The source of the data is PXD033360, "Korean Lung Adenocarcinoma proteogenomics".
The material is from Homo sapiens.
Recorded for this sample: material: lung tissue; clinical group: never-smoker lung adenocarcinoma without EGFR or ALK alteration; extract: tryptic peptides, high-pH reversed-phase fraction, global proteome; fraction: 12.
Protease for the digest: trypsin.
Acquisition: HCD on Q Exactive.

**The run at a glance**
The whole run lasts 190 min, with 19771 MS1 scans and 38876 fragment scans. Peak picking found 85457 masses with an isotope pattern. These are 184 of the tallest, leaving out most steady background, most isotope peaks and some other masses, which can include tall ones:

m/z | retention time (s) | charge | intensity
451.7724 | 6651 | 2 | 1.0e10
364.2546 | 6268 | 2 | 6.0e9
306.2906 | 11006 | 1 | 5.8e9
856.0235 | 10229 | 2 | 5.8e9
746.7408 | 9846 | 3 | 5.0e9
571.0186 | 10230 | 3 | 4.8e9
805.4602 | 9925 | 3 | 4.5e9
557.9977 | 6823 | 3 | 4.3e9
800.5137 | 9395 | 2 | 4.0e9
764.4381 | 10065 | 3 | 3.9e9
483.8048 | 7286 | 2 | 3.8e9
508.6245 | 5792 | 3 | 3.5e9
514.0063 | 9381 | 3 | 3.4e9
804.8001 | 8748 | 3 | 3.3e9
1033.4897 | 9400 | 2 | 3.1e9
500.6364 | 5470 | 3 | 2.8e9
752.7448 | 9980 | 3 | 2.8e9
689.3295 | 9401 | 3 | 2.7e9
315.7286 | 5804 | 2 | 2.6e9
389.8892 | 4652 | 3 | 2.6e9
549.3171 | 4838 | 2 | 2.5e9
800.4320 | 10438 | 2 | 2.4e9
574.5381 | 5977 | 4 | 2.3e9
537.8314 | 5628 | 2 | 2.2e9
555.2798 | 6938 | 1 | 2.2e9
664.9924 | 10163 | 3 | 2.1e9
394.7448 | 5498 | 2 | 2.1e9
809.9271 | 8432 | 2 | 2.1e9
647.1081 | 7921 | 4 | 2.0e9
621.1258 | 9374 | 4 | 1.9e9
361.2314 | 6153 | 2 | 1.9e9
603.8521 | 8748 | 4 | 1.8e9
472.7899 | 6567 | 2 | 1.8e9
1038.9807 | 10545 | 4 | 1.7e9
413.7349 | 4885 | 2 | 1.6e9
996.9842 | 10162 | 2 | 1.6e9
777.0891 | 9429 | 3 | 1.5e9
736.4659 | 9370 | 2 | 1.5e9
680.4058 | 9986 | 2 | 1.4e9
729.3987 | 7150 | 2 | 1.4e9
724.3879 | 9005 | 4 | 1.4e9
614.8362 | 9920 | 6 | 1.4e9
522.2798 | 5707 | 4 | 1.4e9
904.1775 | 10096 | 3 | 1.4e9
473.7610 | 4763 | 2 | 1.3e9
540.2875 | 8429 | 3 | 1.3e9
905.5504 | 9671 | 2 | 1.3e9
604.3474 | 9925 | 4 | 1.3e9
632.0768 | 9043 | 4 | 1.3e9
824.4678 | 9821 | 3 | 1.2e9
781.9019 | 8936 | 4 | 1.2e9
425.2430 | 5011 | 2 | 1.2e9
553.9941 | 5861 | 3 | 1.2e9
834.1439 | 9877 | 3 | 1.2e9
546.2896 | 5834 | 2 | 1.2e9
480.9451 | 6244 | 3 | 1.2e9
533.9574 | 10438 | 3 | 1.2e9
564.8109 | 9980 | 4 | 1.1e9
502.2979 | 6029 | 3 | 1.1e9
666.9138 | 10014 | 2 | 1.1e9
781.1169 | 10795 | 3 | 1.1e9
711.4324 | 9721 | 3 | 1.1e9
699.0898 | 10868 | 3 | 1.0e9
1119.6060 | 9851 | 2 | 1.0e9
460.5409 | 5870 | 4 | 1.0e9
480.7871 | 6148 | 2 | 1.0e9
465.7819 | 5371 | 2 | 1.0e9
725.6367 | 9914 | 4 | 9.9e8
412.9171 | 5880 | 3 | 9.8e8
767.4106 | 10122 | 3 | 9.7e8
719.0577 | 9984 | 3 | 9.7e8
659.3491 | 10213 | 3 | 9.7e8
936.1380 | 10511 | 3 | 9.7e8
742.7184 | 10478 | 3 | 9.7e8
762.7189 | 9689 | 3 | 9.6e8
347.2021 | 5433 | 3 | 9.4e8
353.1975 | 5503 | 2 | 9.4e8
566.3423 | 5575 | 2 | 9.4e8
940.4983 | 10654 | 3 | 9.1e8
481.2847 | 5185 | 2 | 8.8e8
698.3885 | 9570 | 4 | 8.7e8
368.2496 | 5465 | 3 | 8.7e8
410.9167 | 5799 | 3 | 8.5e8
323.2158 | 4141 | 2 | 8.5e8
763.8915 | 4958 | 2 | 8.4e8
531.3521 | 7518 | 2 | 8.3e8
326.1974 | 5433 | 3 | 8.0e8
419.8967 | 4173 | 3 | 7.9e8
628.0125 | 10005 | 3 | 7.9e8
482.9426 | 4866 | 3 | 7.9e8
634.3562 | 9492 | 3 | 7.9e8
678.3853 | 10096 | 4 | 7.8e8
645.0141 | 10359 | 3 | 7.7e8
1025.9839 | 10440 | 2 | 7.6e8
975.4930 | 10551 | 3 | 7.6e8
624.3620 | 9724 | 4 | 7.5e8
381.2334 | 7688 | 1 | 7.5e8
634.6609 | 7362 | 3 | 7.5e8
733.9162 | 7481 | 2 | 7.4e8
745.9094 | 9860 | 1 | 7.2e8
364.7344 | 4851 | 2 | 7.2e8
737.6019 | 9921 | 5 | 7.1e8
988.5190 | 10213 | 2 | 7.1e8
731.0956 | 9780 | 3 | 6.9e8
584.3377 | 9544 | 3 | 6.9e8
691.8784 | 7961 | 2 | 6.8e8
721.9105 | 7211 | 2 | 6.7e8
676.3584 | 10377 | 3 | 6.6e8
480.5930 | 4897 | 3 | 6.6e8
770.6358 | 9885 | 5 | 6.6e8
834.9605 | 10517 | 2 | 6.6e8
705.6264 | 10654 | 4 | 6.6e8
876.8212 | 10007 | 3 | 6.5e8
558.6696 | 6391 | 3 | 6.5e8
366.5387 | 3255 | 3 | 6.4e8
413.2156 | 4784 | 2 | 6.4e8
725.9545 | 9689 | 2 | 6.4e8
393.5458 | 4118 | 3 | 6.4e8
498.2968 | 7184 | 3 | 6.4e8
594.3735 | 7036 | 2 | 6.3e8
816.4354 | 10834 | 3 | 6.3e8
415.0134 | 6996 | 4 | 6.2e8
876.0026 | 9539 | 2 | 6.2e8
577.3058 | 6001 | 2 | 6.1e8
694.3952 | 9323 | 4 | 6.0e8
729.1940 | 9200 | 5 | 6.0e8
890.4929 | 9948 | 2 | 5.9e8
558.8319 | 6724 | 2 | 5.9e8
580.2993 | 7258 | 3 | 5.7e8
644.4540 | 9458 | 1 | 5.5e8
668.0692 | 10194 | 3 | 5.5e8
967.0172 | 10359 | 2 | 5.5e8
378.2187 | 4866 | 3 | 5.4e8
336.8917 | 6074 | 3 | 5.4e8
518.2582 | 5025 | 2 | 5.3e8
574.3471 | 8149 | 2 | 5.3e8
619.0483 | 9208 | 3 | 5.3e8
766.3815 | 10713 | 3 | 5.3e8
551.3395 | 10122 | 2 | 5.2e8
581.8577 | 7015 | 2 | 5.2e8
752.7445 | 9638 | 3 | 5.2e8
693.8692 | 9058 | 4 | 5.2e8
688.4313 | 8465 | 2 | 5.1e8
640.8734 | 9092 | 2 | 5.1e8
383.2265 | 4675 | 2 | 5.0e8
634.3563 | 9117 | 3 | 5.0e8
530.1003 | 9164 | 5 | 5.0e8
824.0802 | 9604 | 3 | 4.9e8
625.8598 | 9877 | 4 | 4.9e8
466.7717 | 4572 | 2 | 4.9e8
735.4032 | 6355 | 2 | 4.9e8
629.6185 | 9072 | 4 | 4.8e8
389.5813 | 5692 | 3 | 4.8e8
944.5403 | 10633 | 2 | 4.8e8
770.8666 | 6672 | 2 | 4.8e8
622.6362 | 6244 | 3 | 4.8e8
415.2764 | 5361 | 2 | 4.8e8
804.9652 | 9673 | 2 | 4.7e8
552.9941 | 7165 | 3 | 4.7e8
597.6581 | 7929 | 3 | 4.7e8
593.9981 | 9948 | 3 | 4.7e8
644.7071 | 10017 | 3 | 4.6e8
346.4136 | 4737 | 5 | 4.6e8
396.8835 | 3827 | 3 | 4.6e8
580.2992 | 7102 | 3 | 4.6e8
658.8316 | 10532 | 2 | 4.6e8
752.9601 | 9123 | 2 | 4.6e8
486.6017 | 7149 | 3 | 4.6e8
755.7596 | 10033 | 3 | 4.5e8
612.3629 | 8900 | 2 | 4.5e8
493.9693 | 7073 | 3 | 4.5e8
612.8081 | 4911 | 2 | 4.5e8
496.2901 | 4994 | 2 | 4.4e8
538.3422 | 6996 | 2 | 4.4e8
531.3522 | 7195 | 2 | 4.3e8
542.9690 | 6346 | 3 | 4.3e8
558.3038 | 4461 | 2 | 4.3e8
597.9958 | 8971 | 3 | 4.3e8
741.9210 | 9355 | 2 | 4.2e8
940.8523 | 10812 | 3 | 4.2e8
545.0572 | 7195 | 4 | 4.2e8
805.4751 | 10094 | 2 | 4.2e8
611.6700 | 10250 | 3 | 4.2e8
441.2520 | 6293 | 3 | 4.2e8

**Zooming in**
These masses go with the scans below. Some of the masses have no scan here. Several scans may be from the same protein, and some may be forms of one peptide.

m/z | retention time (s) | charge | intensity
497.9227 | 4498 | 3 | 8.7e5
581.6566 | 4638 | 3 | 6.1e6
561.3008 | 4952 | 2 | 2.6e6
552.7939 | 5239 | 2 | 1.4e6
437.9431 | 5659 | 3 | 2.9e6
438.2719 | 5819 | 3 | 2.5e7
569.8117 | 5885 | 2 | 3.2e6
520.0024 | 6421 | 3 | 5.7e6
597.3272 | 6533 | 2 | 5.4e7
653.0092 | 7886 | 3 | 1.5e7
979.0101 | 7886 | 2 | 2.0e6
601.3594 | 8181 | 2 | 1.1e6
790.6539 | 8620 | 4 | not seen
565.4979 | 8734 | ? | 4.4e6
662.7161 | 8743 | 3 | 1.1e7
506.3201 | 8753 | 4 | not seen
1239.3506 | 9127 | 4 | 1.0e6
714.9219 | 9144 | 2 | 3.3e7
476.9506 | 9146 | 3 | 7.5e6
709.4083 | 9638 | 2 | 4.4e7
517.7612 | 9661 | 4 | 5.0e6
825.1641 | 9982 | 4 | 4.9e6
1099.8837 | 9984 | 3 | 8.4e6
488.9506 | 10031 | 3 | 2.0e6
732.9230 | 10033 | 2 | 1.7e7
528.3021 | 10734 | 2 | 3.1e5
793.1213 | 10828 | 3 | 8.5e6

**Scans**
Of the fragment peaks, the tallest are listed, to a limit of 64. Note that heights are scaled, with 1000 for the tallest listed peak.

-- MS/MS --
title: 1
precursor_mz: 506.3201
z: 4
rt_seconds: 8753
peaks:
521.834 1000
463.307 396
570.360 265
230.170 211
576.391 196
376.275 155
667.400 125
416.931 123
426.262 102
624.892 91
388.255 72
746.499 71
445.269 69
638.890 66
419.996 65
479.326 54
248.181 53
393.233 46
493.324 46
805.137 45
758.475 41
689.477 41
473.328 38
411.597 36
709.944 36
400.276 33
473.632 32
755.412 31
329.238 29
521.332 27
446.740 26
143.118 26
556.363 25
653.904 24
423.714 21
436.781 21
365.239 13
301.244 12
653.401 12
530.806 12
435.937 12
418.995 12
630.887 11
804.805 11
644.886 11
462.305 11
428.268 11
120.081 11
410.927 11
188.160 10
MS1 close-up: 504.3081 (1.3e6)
Annotation:
y1	376.28
y2	463.31
y3	576.39
y4	689.48
y5	746.50
b1	393.23
b4²⁺	388.26
b5²⁺	436.78
b6²⁺	493.32
b7²⁺	521.83
b8²⁺	570.36
b9²⁺	638.89
b9³⁺	426.26
b10²⁺	667.40
b10³⁺	445.27
b4-NH3	758.48
b5-NH3²⁺	428.27
a1	365.24
intact tag	230.17
Candidates: {"[TMT6plex]-YLLRPLGPHGLLSK[TMT6plex]": 0.99}

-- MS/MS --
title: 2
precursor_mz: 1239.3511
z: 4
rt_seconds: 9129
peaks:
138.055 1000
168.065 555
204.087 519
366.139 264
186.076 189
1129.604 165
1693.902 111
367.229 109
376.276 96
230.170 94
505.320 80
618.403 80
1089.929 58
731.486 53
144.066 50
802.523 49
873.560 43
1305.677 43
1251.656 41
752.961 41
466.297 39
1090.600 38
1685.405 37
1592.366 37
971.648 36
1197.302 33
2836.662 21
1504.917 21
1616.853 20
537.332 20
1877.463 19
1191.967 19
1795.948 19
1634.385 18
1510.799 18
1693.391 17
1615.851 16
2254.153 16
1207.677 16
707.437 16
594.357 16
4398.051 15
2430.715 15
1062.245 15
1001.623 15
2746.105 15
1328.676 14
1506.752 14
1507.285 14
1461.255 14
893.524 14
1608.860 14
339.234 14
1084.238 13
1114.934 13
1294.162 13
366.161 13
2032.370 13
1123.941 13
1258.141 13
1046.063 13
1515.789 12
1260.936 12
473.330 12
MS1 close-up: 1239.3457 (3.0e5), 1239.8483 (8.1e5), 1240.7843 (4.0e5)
Annotation:
y1	376.28
y2	505.32
y3	618.40
y4	731.49
y5	802.52
y6	873.56
y7	1001.62
b1	367.23
b2	466.30
b3	537.33
b4	594.36
b5	707.44
b6	893.52
a1	339.23
HexNAc fragment	138.06
HexNAc fragment	144.07
HexNAc-2H2O	168.07
HexNAc-H2O	186.08
HexNAc	204.09
HexHexNAc	366.14
Y1³⁺	1129.60
Y2³⁺	1197.30
Y0²⁺	1592.37
Y1²⁺	1693.90
intact tag	230.17
Candidates: {"[TMT6plex]-HVAGLWAGLRETNTTSQMQAALLEK[TMT6plex] with an N-glycan of about 1769 Da, composition not settled, taking the precursor as the M+2 isotope peak": 0.90}

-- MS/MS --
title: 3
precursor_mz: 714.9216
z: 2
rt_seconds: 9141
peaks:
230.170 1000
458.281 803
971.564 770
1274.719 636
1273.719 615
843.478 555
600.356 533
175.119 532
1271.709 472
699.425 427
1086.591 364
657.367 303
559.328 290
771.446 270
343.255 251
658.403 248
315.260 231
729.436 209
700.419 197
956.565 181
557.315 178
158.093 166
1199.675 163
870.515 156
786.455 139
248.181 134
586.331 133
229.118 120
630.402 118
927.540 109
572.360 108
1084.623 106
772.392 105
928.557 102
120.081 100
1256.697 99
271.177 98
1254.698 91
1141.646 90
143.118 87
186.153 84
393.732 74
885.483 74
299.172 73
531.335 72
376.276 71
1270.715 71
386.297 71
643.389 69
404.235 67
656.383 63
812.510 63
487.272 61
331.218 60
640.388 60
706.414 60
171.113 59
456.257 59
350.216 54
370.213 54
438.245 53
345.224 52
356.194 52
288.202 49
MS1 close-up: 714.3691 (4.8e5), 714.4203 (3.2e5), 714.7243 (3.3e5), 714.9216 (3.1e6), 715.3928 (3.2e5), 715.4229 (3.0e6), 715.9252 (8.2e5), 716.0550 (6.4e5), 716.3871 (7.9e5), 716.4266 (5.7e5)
Annotation:
y1	175.12
y2	288.20
y3	345.22
y6	643.39
y8	771.45
y9	870.52
y10	971.56
y11	1086.59
b1	343.26
b2	458.28
b3	559.33
b4	658.40
b5	729.44
b6	786.46
b7	843.48
b8	956.57
b9	1084.62
b10	1141.65
y1-NH3	158.09
y2-NH3	271.18
y4-NH3	456.26
b4-H2O	640.39
a1	315.26
a3	531.34
a4	630.40
parent-NH3²⁺	706.41
int. VA-CO	143.12
int. VA	171.11
int. GLQ	299.17
int. GGLQ	356.19
intact tag	230.17
Candidates: {"[TMT6plex]-LDTVAGGLQGLR": 0.99}

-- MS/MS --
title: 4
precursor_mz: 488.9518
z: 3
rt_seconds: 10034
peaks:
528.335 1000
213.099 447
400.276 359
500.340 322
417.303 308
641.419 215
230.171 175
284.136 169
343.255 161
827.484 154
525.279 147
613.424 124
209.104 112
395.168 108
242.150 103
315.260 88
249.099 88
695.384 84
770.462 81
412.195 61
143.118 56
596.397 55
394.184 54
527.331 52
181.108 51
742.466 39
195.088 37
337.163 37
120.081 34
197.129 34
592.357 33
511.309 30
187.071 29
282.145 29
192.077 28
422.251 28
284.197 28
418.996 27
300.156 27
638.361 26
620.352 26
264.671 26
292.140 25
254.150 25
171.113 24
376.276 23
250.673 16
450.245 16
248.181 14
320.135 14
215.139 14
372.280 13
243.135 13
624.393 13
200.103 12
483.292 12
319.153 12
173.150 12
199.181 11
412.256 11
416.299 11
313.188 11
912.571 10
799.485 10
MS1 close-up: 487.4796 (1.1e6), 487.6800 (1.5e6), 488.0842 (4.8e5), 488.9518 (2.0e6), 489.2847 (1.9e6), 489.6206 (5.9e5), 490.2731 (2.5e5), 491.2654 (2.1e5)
Annotation:
y2	213.10
y3	284.14
y4	412.20
y5	525.28
y6	638.36
y7	695.38
b1	343.26
b2	400.28
b3	528.34
b4	641.42
b5	770.46
b6	827.48
y2-H2O	195.09
y4-H2O	394.18
y4-NH3	395.17
b3-NH3	511.31
b4-NH3	624.39
a1	315.26
a2	372.28
a3	500.34
a4	613.42
a5	742.47
a6	799.49
int. GL-CO	143.12
int. GL	171.11
int. AH-CO	181.11
int. EG	187.07
int. QA	200.10
int. AH	209.10
int. LE-CO	215.14
int. QL	242.15
int. LE	243.14
int. LEG-H2O	282.15
int. GLL	284.20
int. LEG	300.16
int. LQA	313.19
int. QAH	337.16
int. GLLQ	412.26
int. LQAH	450.25
intact tag	230.17
Candidates: {"[TMT6plex]-LGQLEGLLQAHG": 0.99}

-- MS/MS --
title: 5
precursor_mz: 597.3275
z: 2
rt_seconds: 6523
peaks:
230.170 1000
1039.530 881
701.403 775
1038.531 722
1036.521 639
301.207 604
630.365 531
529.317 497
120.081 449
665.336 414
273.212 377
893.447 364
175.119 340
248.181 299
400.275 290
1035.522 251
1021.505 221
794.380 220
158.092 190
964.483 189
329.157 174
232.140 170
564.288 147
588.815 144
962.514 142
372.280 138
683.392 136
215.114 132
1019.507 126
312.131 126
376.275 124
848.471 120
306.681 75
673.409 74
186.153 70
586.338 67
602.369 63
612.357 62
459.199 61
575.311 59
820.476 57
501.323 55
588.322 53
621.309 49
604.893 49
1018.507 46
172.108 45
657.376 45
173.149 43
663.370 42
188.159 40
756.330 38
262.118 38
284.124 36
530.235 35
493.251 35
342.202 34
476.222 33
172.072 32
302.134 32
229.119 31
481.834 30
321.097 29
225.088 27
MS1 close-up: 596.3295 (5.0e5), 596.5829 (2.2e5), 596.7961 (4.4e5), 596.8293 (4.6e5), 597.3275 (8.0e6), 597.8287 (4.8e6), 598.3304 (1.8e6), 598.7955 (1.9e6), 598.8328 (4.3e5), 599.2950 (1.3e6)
Annotation:
y1	175.12
y2	232.14
y4	493.25
y5	564.29
y6	665.34
y7	794.38
y8	893.45
b1	301.21
b2	400.28
b3	529.32
b4	630.37
b5	701.40
b6	848.47
b7	962.51
y1-NH3	158.09
y2-NH3	215.11
y3-NH3	329.16
y4-NH3	476.22
b4-H2O	612.36
b5-H2O	683.39
a1	273.21
a2	372.28
a3	501.32
a4	602.37
a5	673.41
a6	820.48
parent-H2O²⁺	588.32
parent-NH3²⁺	588.82
int. NG	172.07
int. VE	229.12
int. FN	262.12
int. ETA-H2O	284.12
int. ETA	302.13
imm(F)	120.08
intact tag	230.17
Candidates: {"[TMT6plex]-AVETAFNGR": 0.99}

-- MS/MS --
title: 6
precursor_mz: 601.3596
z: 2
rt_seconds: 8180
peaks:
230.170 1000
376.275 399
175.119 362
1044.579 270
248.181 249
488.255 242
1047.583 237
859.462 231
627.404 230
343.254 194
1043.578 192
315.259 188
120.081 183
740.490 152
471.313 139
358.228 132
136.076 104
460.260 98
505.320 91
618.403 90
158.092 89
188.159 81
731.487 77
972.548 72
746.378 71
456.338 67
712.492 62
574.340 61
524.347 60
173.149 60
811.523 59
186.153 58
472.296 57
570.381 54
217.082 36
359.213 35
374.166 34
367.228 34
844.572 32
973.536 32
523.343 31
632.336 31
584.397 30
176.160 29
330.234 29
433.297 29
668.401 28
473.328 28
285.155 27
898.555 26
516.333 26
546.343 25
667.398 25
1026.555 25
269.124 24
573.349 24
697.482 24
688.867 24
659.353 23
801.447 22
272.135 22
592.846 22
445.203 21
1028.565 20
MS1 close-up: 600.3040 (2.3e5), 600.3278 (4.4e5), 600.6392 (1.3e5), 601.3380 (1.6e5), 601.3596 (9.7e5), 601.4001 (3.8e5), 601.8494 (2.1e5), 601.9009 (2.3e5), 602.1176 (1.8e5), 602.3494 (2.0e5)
Annotation:
y1	175.12
y6	632.34
y7	746.38
y8	859.46
b1	343.25
b2	456.34
b3	570.38
b4	627.40
b5	740.49
b6	811.52
b7	898.56
y1-NH3	158.09
y3-NH3	374.17
y4-NH3	445.20
a1	315.26
a5	712.49
parent-NH3²⁺	592.85
int. LNG	285.16
intact tag	230.17
Candidates: {"[TMT6plex]-ILNGLASER": 0.99}

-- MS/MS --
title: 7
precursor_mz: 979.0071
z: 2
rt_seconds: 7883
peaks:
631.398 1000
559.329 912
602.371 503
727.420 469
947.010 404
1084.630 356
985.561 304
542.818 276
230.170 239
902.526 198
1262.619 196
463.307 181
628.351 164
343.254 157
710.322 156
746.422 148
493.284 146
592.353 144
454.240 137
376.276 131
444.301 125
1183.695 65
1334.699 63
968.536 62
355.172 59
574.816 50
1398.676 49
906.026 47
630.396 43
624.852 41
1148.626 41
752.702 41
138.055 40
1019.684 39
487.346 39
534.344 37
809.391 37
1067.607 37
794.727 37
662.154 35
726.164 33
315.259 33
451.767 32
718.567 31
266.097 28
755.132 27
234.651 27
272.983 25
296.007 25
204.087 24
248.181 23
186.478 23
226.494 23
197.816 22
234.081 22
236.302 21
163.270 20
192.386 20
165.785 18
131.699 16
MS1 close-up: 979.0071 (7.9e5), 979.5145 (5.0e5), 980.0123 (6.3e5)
Annotation:
y1	376.28
y2	463.31
y3	534.34
y4	631.40
y5	746.42
y6	902.53
y6²⁺	451.77
y8	1148.63
y8²⁺	574.82
b1	343.25
b2	444.30
b3	559.33
b4	710.32
b5	809.39
y7-CH4SO	985.56
y8-CH4SO	1084.63
y8-CH4SO²⁺	542.82
y9-CH4SO	1183.70
y10-CH4SO	1334.70
b9-CH4SO	1262.62
a1	315.26
parent-CH4SO²⁺	947.01
intact tag	230.17
Candidates: {"[TMT6plex]-LTDC[Trioxidation]VVM[Oxidation]RDPASK[TMT6plex]": 0.90}

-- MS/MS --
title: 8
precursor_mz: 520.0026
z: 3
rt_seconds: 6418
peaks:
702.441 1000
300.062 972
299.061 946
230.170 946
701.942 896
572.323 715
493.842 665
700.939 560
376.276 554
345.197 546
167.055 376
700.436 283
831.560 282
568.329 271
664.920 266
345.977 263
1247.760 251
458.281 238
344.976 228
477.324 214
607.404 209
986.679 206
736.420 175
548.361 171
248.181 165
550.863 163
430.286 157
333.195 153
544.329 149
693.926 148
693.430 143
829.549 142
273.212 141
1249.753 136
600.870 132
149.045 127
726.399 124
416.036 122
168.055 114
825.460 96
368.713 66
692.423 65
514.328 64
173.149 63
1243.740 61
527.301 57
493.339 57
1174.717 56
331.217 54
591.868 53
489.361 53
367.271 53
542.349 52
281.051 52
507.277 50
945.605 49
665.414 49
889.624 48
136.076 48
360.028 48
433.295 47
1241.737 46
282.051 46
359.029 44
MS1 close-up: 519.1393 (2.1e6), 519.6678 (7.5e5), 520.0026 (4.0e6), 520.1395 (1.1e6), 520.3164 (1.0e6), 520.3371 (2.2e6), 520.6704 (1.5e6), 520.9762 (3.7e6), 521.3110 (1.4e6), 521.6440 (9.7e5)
Annotation:
y1	376.28
y2²⁺	367.27
y4	889.62
y5	986.68
y5²⁺	493.84
y6²⁺	550.86
y7²⁺	607.40
b1	345.20
b2	458.28
b3	572.32
b5	726.40
b6	825.46
b7²⁺	591.87
y6-NH3²⁺	542.35
a2	430.29
a3	544.33
parent-NH3³⁺	514.33
intact tag	230.17
Candidates: {"[TMT6plex]-DLNPGVK[TMT6plex]K[TMT6plex]": 0.99}

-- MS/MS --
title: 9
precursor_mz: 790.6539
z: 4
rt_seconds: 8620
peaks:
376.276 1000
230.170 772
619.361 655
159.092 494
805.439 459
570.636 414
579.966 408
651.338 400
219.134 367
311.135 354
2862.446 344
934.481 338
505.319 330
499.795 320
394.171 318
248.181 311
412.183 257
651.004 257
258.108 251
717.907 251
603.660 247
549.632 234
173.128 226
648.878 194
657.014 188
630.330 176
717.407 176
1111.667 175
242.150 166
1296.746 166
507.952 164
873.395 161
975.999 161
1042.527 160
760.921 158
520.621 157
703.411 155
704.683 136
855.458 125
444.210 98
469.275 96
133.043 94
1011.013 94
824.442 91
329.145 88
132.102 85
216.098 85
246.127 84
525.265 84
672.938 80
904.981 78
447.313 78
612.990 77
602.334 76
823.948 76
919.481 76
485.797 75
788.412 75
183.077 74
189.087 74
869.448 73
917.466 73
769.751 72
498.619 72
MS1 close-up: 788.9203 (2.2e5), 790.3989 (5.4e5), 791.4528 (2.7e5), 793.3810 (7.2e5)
Annotation:
y1	376.28
y2	505.32
y3	619.36
y4	805.44
y5	934.48
b7²⁺	499.80
b8	1111.67
b10	1296.75
b10²⁺	648.88
b11²⁺	717.41
b12²⁺	760.92
b14²⁺	869.45
b14³⁺	579.97
b15³⁺	612.99
b16²⁺	976.00
b16³⁺	651.00
y3-NH3	602.33
y4-NH3	788.41
int. LQ	242.15
imm(C(cam))	133.04
imm(W)	159.09
intact tag	230.17
b16³⁺ M+1	651.34
b11²⁺ M+1	717.91
Candidates: {"[TMT6plex]-RLGLEAELQGHSGC[Carbamidomethyl]VNC[Carbamidomethyl]LEWNEK[TMT6plex] isolated at M+2": 0.99}

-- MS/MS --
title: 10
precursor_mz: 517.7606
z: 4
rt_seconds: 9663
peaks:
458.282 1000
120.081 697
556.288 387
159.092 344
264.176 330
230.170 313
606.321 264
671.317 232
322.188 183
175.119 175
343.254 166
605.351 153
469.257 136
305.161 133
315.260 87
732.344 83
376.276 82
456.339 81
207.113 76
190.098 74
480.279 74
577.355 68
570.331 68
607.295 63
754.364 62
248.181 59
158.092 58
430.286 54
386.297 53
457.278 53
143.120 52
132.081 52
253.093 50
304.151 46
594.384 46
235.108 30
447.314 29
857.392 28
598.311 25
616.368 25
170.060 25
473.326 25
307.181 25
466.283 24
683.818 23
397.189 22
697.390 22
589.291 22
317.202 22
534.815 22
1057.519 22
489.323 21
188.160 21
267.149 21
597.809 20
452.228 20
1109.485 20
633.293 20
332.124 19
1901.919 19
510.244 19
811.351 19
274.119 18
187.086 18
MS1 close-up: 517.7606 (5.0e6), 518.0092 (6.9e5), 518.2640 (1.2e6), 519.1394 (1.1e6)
Annotation:
y1	175.12
y2	322.19
y3	469.26
y4	556.29
y5	671.32
y6	857.39
y8	1109.49
y9²⁺	633.29
y10²⁺	683.82
y11²⁺	732.34
b1	343.25
b2	458.28
b3	605.35
b6²⁺	480.28
b8²⁺	606.32
y1-NH3	158.09
y2-NH3	305.16
y3-NH3	452.23
b8-NH3²⁺	597.81
a1	315.26
a2	430.29
a3	577.36
int. SF-CO	207.11
int. SF	235.11
int. HD	253.09
int. TRHD	510.24
int. PTRHD	607.30
imm(F)	120.08
imm(W)	159.09
intact tag	230.17
b8-NH3²⁺ M+1	598.31
Candidates: {"[TMT6plex]-IDFPTRHDWDSFFR": 0.99}

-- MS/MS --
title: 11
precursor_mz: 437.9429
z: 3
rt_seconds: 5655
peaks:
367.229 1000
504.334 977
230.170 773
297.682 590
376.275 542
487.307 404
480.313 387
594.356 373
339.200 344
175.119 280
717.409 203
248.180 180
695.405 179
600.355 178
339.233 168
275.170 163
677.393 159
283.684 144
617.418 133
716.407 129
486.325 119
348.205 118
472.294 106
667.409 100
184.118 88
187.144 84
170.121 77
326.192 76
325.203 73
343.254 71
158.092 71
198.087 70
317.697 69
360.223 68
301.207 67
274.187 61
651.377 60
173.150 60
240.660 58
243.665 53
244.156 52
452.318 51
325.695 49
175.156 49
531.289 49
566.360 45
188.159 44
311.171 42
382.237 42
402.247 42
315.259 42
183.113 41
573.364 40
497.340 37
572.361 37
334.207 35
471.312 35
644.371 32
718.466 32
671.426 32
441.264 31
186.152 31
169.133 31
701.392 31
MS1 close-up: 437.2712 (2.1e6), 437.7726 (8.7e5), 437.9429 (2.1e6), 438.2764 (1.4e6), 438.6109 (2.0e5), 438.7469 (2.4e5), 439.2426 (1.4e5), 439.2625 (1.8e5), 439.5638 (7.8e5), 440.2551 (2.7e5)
Annotation:
y1	376.28
y2	504.33
y3	617.42
y4	718.47
b1	367.23
b1²⁺	184.12
b2	480.31
b2²⁺	240.66
b3	594.36
b3²⁺	297.68
b4	695.41
b4²⁺	348.21
y2-H2O	486.33
y2-NH3	487.31
y2-NH3²⁺	244.16
b4-H2O	677.39
b4-H2O²⁺	339.20
a1	339.23
a2	452.32
a3	566.36
a4	667.41
intact tag	230.17
Candidates: {"[TMT6plex]-HLNTIQK[TMT6plex]": 0.99}

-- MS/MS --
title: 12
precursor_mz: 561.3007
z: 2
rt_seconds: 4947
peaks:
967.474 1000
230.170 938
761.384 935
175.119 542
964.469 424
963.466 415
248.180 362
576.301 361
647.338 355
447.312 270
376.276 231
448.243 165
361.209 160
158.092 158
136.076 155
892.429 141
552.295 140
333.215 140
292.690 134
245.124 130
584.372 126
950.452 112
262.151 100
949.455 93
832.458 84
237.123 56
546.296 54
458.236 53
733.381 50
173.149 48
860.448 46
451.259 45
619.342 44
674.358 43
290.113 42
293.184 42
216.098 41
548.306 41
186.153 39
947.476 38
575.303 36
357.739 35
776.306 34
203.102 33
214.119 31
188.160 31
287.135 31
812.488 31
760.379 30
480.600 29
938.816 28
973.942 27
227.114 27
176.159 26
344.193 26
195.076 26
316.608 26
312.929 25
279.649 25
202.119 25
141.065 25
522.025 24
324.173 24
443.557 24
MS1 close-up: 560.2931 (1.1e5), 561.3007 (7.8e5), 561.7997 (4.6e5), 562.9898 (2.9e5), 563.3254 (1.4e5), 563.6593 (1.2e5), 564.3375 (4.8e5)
Annotation:
y1	175.12
y4	448.24
y5	576.30
b1	361.21
b3	546.30
b4	674.36
b5	761.38
b7	947.48
y1-NH3	158.09
y3-NH3	344.19
y5-H2O²⁺	279.65
a1	333.22
a5	733.38
parent-H2O²⁺	552.30
intact tag	230.17
Candidates: {"[TMT6plex]-MGQQSSVR": 0.40, "[TMT6plex]-MGQQSVSR": 0.10}

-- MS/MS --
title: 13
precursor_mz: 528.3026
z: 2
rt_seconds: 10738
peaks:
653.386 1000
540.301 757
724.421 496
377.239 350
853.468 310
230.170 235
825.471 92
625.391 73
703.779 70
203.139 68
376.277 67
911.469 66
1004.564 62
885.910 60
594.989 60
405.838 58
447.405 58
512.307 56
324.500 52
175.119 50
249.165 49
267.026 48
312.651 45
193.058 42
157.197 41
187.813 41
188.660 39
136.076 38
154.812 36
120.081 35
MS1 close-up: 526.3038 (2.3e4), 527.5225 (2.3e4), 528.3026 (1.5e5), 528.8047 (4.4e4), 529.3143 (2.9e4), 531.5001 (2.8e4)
Annotation:
y2	203.14
b1	377.24
b2	540.30
b3	653.39
b4	724.42
b5	853.47
a2	512.31
a3	625.39
a5	825.47
imm(F)	120.08
imm(Y)	136.08
intact tag	230.17
Candidates: {"[TMT6plex]-FYLAELA": 0.95}

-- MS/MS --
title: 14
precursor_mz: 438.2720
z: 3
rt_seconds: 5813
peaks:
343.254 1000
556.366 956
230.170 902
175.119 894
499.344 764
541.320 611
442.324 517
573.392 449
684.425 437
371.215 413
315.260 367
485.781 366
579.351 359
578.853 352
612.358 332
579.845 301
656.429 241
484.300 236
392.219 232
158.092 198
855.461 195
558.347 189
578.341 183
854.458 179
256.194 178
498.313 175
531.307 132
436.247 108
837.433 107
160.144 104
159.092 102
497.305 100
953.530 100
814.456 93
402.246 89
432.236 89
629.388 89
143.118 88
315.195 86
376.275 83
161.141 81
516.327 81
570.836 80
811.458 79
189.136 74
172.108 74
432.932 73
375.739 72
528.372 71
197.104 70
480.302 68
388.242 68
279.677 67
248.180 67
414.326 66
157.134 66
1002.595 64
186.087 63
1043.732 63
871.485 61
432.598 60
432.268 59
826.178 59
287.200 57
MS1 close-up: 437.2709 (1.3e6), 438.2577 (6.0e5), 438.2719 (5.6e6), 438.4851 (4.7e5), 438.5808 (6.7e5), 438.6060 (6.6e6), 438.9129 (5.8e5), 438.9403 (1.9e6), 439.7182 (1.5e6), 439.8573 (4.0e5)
Annotation:
y1	175.12
y3	388.24
y5	558.35
y5²⁺	279.68
y6	629.39
y6²⁺	315.20
y8	814.46
y9	871.49
y9²⁺	436.25
y10²⁺	485.78
b1	343.25
b2	442.32
b3	499.34
b4	556.37
b5	684.43
y1-NH3	158.09
y3-NH3	371.22
y4-NH3	484.30
y5-NH3	541.32
y6-NH3	612.36
y9-NH3	854.46
y10-NH3	953.53
a1	315.26
a2	414.33
a4	528.37
a5	656.43
parent-H2O³⁺	432.27
parent-NH3³⁺	432.60
int. GQ	186.09
intact tag	230.17
parent-NH3³⁺ M+1	432.93
y9-NH3 M+1	855.46
Candidates: {"[TMT6plex]-LVGGQAGLGRR": 0.99}

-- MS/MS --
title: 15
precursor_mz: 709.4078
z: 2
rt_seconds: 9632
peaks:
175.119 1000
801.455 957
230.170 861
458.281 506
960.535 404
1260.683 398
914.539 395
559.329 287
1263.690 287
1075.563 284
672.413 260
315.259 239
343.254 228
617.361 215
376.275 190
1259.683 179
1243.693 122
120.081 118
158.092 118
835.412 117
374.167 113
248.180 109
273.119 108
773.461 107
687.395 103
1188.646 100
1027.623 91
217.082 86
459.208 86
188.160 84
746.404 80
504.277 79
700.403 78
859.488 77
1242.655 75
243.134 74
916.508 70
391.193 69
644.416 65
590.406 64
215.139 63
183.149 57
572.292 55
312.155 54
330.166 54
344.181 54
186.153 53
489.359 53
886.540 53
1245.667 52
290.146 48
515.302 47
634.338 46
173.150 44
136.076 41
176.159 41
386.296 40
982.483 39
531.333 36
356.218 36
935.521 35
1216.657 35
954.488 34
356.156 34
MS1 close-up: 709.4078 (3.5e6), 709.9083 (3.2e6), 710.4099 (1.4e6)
Annotation:
y1	175.12
y2	290.15
y3	391.19
y4	504.28
y5	617.36
y6	746.40
y7	859.49
y8	960.54
y9	1075.56
b1	343.25
b2	458.28
b3	559.33
b4	672.41
b5	801.46
b6	914.54
b7	1027.62
b9	1243.69
y1-NH3	158.09
y2-NH3	273.12
y3-NH3	374.17
a1	315.26
a3	531.33
a4	644.42
a5	773.46
a6	886.54
parent-H2O²⁺	700.40
int. TI	215.14
int. DT	217.08
int. IE	243.13
int. DTI-H2O	312.16
int. DTI	330.17
int. TIE	344.18
int. IEI	356.22
int. DTIE	459.21
intact tag	230.17
Candidates: {"[TMT6plex]-IDTIEIITDR": 0.99}
Apparently also in the isolation window: [TMT6plex]-EGAFSNFPISEETIK[TMT6plex], charge 3, m/z 709.72; its peaks: y1 376.28, y2 489.36, y3 590.41, b4 634.34, b6 835.41, y6 935.52, b7 982.48

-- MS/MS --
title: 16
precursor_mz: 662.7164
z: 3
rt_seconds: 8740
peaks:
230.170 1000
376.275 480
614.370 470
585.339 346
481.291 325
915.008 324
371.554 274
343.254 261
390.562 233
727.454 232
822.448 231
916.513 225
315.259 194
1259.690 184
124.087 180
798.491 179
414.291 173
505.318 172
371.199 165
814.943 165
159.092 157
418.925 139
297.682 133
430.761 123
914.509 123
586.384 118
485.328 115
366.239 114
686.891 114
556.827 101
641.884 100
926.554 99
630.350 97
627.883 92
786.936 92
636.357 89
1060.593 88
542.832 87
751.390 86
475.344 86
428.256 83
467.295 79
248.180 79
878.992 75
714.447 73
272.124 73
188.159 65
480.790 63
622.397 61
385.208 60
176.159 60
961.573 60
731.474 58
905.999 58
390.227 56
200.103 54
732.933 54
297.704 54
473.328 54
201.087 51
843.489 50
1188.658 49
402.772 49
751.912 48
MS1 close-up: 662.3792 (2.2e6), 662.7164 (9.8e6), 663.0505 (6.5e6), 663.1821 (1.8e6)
Annotation:
y1	376.28
y4	731.47
y4²⁺	366.24
y5²⁺	430.76
y7	1060.59
y8	1188.66
y9	1259.69
y9²⁺	630.35
y10²⁺	686.89
y12²⁺	786.94
y13²⁺	822.45
b1	343.25
b2	414.29
b3	485.33
b4	614.37
b5	727.45
b6	798.49
b7	926.55
y3-NH3	586.38
y4-NH3	714.45
y5-NH3	843.49
a1	315.26
int. AAE	272.12
int. AAEI	385.21
intact tag	230.17
Candidates: {"[TMT6plex]-IAAEIAQAEEQARK[TMT6plex]": 0.99}

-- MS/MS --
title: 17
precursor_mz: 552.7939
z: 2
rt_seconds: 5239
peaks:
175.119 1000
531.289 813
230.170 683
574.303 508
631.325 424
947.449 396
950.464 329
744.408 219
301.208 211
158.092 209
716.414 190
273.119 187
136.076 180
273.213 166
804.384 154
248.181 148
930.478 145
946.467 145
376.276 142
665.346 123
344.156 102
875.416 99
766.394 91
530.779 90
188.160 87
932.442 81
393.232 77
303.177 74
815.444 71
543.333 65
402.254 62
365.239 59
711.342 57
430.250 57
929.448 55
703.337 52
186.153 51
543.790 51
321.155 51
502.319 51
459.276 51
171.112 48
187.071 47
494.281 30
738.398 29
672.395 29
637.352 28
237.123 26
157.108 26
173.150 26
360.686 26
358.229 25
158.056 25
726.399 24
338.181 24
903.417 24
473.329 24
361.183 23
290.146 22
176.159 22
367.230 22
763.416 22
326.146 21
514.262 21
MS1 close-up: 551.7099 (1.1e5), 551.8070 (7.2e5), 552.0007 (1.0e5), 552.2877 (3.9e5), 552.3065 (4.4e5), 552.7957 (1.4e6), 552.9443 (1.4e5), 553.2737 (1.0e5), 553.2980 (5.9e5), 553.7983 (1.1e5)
Annotation:
y1	175.12
y2	290.15
y3	361.18
y5	531.29
y7	703.34
y8	804.38
b1	301.21
b2	402.25
b3	459.28
b4	574.30
b5	631.33
b6	744.41
b7	815.44
b8	930.48
y1-H2O	157.11
y1-NH3	158.09
y2-NH3	273.12
y3-NH3	344.16
y5-NH3	514.26
b6-H2O	726.40
a1	273.21
a6	716.41
parent-H2O²⁺	543.79
int. GL	171.11
int. AD	187.07
intact tag	230.17
Candidates: {"[TMT6plex]-ATGDGLADR": 0.99}

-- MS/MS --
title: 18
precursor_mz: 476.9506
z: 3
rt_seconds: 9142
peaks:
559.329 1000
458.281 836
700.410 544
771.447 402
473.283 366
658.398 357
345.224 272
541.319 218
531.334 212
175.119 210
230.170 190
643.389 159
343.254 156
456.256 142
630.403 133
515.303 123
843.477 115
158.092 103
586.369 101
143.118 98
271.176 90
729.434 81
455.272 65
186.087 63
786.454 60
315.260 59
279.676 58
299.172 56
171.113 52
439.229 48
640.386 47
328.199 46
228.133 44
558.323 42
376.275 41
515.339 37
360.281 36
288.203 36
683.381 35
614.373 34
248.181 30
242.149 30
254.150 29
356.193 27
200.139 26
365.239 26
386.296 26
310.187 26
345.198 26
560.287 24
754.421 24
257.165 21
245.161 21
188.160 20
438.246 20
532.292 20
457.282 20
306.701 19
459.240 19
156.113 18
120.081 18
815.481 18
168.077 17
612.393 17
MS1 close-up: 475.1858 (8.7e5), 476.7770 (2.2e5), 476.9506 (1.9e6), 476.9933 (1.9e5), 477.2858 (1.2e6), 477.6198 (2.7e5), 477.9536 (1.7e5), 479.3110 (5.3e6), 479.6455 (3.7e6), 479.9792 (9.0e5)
The same neutral mass as scan 3, in a different charge state and at about the same time. The peaks in common include scan 3's b5, b6, b7, y1, y2, y3, y6 and y8.
Annotation:
y1	175.12
y2	288.20
y3	345.22
y4	473.28
y5	586.37
y6	643.39
y7	700.41
y8	771.45
b1	343.25
b2	458.28
b3	559.33
b4	658.40
b5	729.43
b6	786.45
b7	843.48
y1-NH3	158.09
y2-NH3	271.18
y3-NH3	328.20
y4-H2O	455.27
y4-NH3	456.26
y7-NH3	683.38
y8-NH3	754.42
b3-H2O	541.32
b4-H2O	640.39
a1	315.26
a3	531.33
a4	630.40
a7	815.48
int. VA-CO	143.12
int. VA	171.11
int. QG	186.09
int. VAG	228.13
int. LQ	242.15
int. GLQ	299.17
int. GGLQ	356.19
intact tag	230.17
Candidates: {"[TMT6plex]-LDTVAGGLQGLR": 0.99}

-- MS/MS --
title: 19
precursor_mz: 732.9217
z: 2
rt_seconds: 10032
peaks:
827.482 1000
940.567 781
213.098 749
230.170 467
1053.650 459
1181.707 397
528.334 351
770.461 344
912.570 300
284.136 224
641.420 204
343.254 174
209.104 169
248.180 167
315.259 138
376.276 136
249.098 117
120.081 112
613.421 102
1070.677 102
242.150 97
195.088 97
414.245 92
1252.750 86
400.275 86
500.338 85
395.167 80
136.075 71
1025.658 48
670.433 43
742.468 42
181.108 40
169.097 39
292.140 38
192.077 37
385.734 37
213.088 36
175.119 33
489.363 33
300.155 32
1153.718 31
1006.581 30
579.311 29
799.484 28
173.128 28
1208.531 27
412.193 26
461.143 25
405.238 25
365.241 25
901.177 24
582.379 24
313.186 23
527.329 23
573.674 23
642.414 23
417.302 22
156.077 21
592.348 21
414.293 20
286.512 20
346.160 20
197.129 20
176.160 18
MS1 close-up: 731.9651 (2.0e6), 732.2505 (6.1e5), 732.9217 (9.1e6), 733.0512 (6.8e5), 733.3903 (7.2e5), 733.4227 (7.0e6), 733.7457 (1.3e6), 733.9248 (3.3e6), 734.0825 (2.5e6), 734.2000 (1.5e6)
The same neutral mass as scan 4, in a different charge state and at about the same time. The peaks in common include scan 4's b2, b3, b4, b5, b6, y2, y3 and y4.
Annotation:
y2	213.10
y3	284.14
y4	412.19
b1	343.25
b2	400.28
b3	528.33
b4	641.42
b5	770.46
b6	827.48
b7	940.57
b8	1053.65
b9	1181.71
b10	1252.75
y2-H2O	195.09
y4-NH3	395.17
a1	315.26
a3	500.34
a4	613.42
a5	742.47
a6	799.48
a7	912.57
a8	1025.66
a9	1153.72
int. AH-CO	181.11
int. AH	209.10
int. QL	242.15
int. LEG	300.16
int. LQA	313.19
intact tag	230.17
Candidates: {"[TMT6plex]-LGQLEGLLQAHG": 0.99}

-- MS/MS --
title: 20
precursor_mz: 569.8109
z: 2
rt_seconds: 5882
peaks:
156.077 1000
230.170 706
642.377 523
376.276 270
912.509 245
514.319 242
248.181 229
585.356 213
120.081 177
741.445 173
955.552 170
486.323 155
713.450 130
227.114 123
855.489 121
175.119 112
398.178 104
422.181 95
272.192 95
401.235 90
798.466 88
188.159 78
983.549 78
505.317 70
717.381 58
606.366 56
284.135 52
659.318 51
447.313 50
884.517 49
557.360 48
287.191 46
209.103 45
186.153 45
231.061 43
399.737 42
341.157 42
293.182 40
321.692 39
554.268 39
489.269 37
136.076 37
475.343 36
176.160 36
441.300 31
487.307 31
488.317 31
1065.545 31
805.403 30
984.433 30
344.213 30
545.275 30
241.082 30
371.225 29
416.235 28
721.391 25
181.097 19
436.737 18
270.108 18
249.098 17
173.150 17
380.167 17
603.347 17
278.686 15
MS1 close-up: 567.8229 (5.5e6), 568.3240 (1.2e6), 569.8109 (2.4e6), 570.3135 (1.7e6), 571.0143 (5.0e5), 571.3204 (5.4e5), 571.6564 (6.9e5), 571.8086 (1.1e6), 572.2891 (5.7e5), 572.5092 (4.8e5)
Annotation:
y1	156.08
y2	227.11
y3	284.14
y4	341.16
y5	398.18
y7	554.27
b1	287.19
b2	344.21
b3	401.24
b4	514.32
b5	585.36
b6	642.38
b7	741.45
b8	798.47
b9	855.49
b10	912.51
b11	983.55
y2-H2O	209.10
a4	486.32
a5	557.36
a7	713.45
a10	884.52
a11	955.55
intact tag	230.17
Candidates: {"[TMT6plex]-GGGLAGVGGGAH": 0.99}

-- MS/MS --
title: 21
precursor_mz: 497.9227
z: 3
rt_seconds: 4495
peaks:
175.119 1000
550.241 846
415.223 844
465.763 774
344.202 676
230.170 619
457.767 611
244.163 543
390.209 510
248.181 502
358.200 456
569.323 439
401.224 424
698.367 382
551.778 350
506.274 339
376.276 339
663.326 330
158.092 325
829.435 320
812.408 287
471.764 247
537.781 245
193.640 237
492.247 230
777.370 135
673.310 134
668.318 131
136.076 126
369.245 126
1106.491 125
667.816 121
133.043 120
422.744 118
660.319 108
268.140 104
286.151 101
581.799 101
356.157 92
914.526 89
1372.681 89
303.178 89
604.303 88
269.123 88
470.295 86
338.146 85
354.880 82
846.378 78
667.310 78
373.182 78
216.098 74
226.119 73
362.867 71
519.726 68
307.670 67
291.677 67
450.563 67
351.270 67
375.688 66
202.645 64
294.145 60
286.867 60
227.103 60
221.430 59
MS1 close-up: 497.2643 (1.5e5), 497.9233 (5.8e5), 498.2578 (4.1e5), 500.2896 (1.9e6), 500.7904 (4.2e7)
Annotation:
y1	175.12
y2	303.18
y3	390.21
y4	550.24
y5	663.33
y6	777.37
y9	1106.49
b1²⁺	193.64
b4²⁺	358.20
b5	829.44
b5²⁺	415.22
b6²⁺	471.76
b7²⁺	551.78
y1-NH3	158.09
y2-NH3	286.15
y3-NH3	373.18
b3-NH3	569.32
b4-NH3	698.37
b5-NH3	812.41
parent-NH3³⁺	492.25
int. SQ	216.10
imm(C(cam))	133.04
intact tag	230.17
Candidates: {"[TMT6plex]-REAENLC[Carbamidomethyl]SQR": 0.99}

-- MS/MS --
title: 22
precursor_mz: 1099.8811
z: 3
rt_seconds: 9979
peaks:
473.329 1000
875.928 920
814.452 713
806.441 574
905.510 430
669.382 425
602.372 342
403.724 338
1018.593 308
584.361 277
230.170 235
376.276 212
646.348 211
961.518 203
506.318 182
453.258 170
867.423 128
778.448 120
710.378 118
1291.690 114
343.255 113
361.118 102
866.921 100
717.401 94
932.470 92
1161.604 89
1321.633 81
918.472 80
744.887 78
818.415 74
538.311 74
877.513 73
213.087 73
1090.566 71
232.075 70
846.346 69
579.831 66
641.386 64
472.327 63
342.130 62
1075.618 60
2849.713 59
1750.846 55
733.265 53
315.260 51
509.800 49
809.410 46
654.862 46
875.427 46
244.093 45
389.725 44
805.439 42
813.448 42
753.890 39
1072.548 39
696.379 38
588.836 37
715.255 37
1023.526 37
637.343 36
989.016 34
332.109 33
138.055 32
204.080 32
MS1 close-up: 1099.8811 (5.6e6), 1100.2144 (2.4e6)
Annotation:
y1	376.28
y2	473.33
y3	602.37
y4	717.40
y5	814.45
y6	961.52
y7	1090.57
y8	1161.60
y9	1321.63
b1	343.26
b2	506.32
b3	669.38
b4	806.44
b4²⁺	403.72
b5	905.51
b5²⁺	453.26
b6	1018.59
b6²⁺	509.80
b7	1075.62
b7²⁺	538.31
b8²⁺	588.84
b9	1291.69
b9²⁺	646.35
b10²⁺	710.38
b11²⁺	753.89
b12²⁺	818.42
b13	1750.85
b13²⁺	875.93
b14²⁺	932.47
b15²⁺	989.02
y3-H2O	584.36
y7-H2O	1072.55
b8-H2O²⁺	579.83
b9-H2O²⁺	637.34
b11-H2O²⁺	744.89
b12-H2O²⁺	809.41
b13-H2O²⁺	866.92
b13-NH3²⁺	867.42
a1	315.26
a3	641.39
a4	778.45
a5	877.51
int. C[Carbamidomethyl]A-CO	204.08
int. PD	213.09
int. C[Carbamidomethyl]A	232.08
int. DQ	244.09
int. SED	332.11
int. PDE	342.13
int. C[Carbamidomethyl]AE	361.12
intact tag	230.17
Candidates: {"[TMT6plex]-LYYHVLGTDQSEDILC[Carbamidomethyl]AEFPDEPK[TMT6plex]": 0.99}

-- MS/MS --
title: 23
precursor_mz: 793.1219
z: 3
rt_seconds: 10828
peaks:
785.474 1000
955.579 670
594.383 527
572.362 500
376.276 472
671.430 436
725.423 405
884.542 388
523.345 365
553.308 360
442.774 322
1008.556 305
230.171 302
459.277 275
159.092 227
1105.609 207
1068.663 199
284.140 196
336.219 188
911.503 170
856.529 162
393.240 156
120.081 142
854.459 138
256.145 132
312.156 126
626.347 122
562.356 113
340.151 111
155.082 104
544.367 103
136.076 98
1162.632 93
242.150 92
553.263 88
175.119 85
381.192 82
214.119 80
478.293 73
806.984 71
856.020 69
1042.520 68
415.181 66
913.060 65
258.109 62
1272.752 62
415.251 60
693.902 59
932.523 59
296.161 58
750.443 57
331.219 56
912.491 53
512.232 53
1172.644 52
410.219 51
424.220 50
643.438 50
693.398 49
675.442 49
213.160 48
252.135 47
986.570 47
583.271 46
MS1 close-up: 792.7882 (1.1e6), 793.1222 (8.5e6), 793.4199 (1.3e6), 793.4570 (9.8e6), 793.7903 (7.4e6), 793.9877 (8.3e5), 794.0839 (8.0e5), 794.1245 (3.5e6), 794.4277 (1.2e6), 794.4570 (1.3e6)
Annotation:
y1	376.28
y2	523.35
y3	594.38
y4	725.42
y5	911.50
y6	1008.56
y7	1105.61
y7²⁺	553.31
y8	1162.63
b1	331.22
b2	459.28
b3	572.36
b4	671.43
b5	785.47
b6	884.54
b7	955.58
b8	1068.66
b10	1272.75
a3	544.37
a4	643.44
int. GP	155.08
int. LV	213.16
int. VN	214.12
int. QL	242.15
int. GPP	252.14
int. PW-CO	256.15
int. PW	284.14
int. PPW	381.19
int. PWM	415.18
int. PPWM	512.23
int. PPWMA	583.27
imm(F)	120.08
imm(W)	159.09
intact tag	230.17
Candidates: {"[TMT6plex]-TQLVNVAIFGPPWMAFK[TMT6plex]": 0.99}

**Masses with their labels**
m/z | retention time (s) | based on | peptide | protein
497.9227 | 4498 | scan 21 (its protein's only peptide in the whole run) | [TMT6plex]-REAENLC[Carbamidomethyl]SQR | TMEM67 (rests on one peptide)
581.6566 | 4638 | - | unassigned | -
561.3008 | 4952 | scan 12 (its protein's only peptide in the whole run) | [TMT6plex]-MGQQSSVR (only a guess) | SPANXB1, if the peptide is right (rests on one peptide)
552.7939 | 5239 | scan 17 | [TMT6plex]-ATGDGLADR | AKAP17A
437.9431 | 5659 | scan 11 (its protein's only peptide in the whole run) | [TMT6plex]-HLNTIQK[TMT6plex] | TAOK1 (rests on one peptide)
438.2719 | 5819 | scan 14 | [TMT6plex]-LVGGQAGLGRR | EMILIN1
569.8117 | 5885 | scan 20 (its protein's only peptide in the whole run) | [TMT6plex]-GGGLAGVGGGAH | TMEM102 (rests on one peptide)
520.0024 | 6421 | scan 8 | [TMT6plex]-DLNPGVK[TMT6plex]K[TMT6plex] | LMCD1
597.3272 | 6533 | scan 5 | [TMT6plex]-AVETAFNGR | EMILIN1
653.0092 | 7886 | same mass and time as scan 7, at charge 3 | [TMT6plex]-LTDC[Trioxidation]VVM[Oxidation]RDPASK[TMT6plex] | HNRNPA2B1
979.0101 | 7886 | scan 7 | [TMT6plex]-LTDC[Trioxidation]VVM[Oxidation]RDPASK[TMT6plex] | HNRNPA2B1
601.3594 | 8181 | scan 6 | [TMT6plex]-ILNGLASER | TMEM63A
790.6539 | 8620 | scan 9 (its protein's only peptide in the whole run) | [TMT6plex]-RLGLEAELQGHSGC[Carbamidomethyl]VNC[Carbamidomethyl]LEWNEK[TMT6plex] isolated at M+2 | WDTC1 (rests on one peptide)
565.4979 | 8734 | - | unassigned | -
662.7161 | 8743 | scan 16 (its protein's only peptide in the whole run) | [TMT6plex]-IAAEIAQAEEQARK[TMT6plex] | SMARCE1 (rests on one peptide)
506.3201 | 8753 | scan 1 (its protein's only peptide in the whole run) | [TMT6plex]-YLLRPLGPHGLLSK[TMT6plex] | HPSE (rests on one peptide)
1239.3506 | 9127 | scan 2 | [TMT6plex]-HVAGLWAGLRETNTTSQMQAALLEK[TMT6plex], glycosylated (about 1769 Da of glycan, composition uncertain), taking the precursor as the M+2 isotope peak | EMILIN1
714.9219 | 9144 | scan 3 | [TMT6plex]-LDTVAGGLQGLR | EMILIN1
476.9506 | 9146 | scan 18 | [TMT6plex]-LDTVAGGLQGLR | EMILIN1
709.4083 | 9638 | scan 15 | [TMT6plex]-IDTIEIITDR | HNRNPA2B1
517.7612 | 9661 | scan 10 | [TMT6plex]-IDFPTRHDWDSFFR | AKAP17A
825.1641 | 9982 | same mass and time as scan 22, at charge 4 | [TMT6plex]-LYYHVLGTDQSEDILC[Carbamidomethyl]AEFPDEPK[TMT6plex] | PREP
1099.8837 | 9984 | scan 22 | [TMT6plex]-LYYHVLGTDQSEDILC[Carbamidomethyl]AEFPDEPK[TMT6plex] | PREP
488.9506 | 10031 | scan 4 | [TMT6plex]-LGQLEGLLQAHG | EMILIN1
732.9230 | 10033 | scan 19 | [TMT6plex]-LGQLEGLLQAHG | EMILIN1
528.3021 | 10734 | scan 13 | [TMT6plex]-FYLAELA | RPS6KA1 (or a close relative)
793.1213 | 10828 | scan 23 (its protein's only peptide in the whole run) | [TMT6plex]-TQLVNVAIFGPPWMAFK[TMT6plex] | MCAM (rests on one peptide)

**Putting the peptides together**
- Scans 2, 3, 4, 5, 14, 18 and 19: 5 peptides of EMILIN-1 (EMILIN1, Q9Y6C2). These scans cover residues 213-221, 567-578, 737-748 and 754-789 of its 1016 residues.
- Scans 7 and 15: 2 peptides of Heterogeneous nuclear ribonucleoproteins A2/B1 (HNRNPA2B1, P22626). These scans cover residues 47-59 and 138-147 of its 353 residues.
- Scans 10 and 17: 2 peptides of A-kinase anchor protein 17A (AKAP17A, Q02040). These scans cover residues 119-132 and 590-598 of its 695 residues.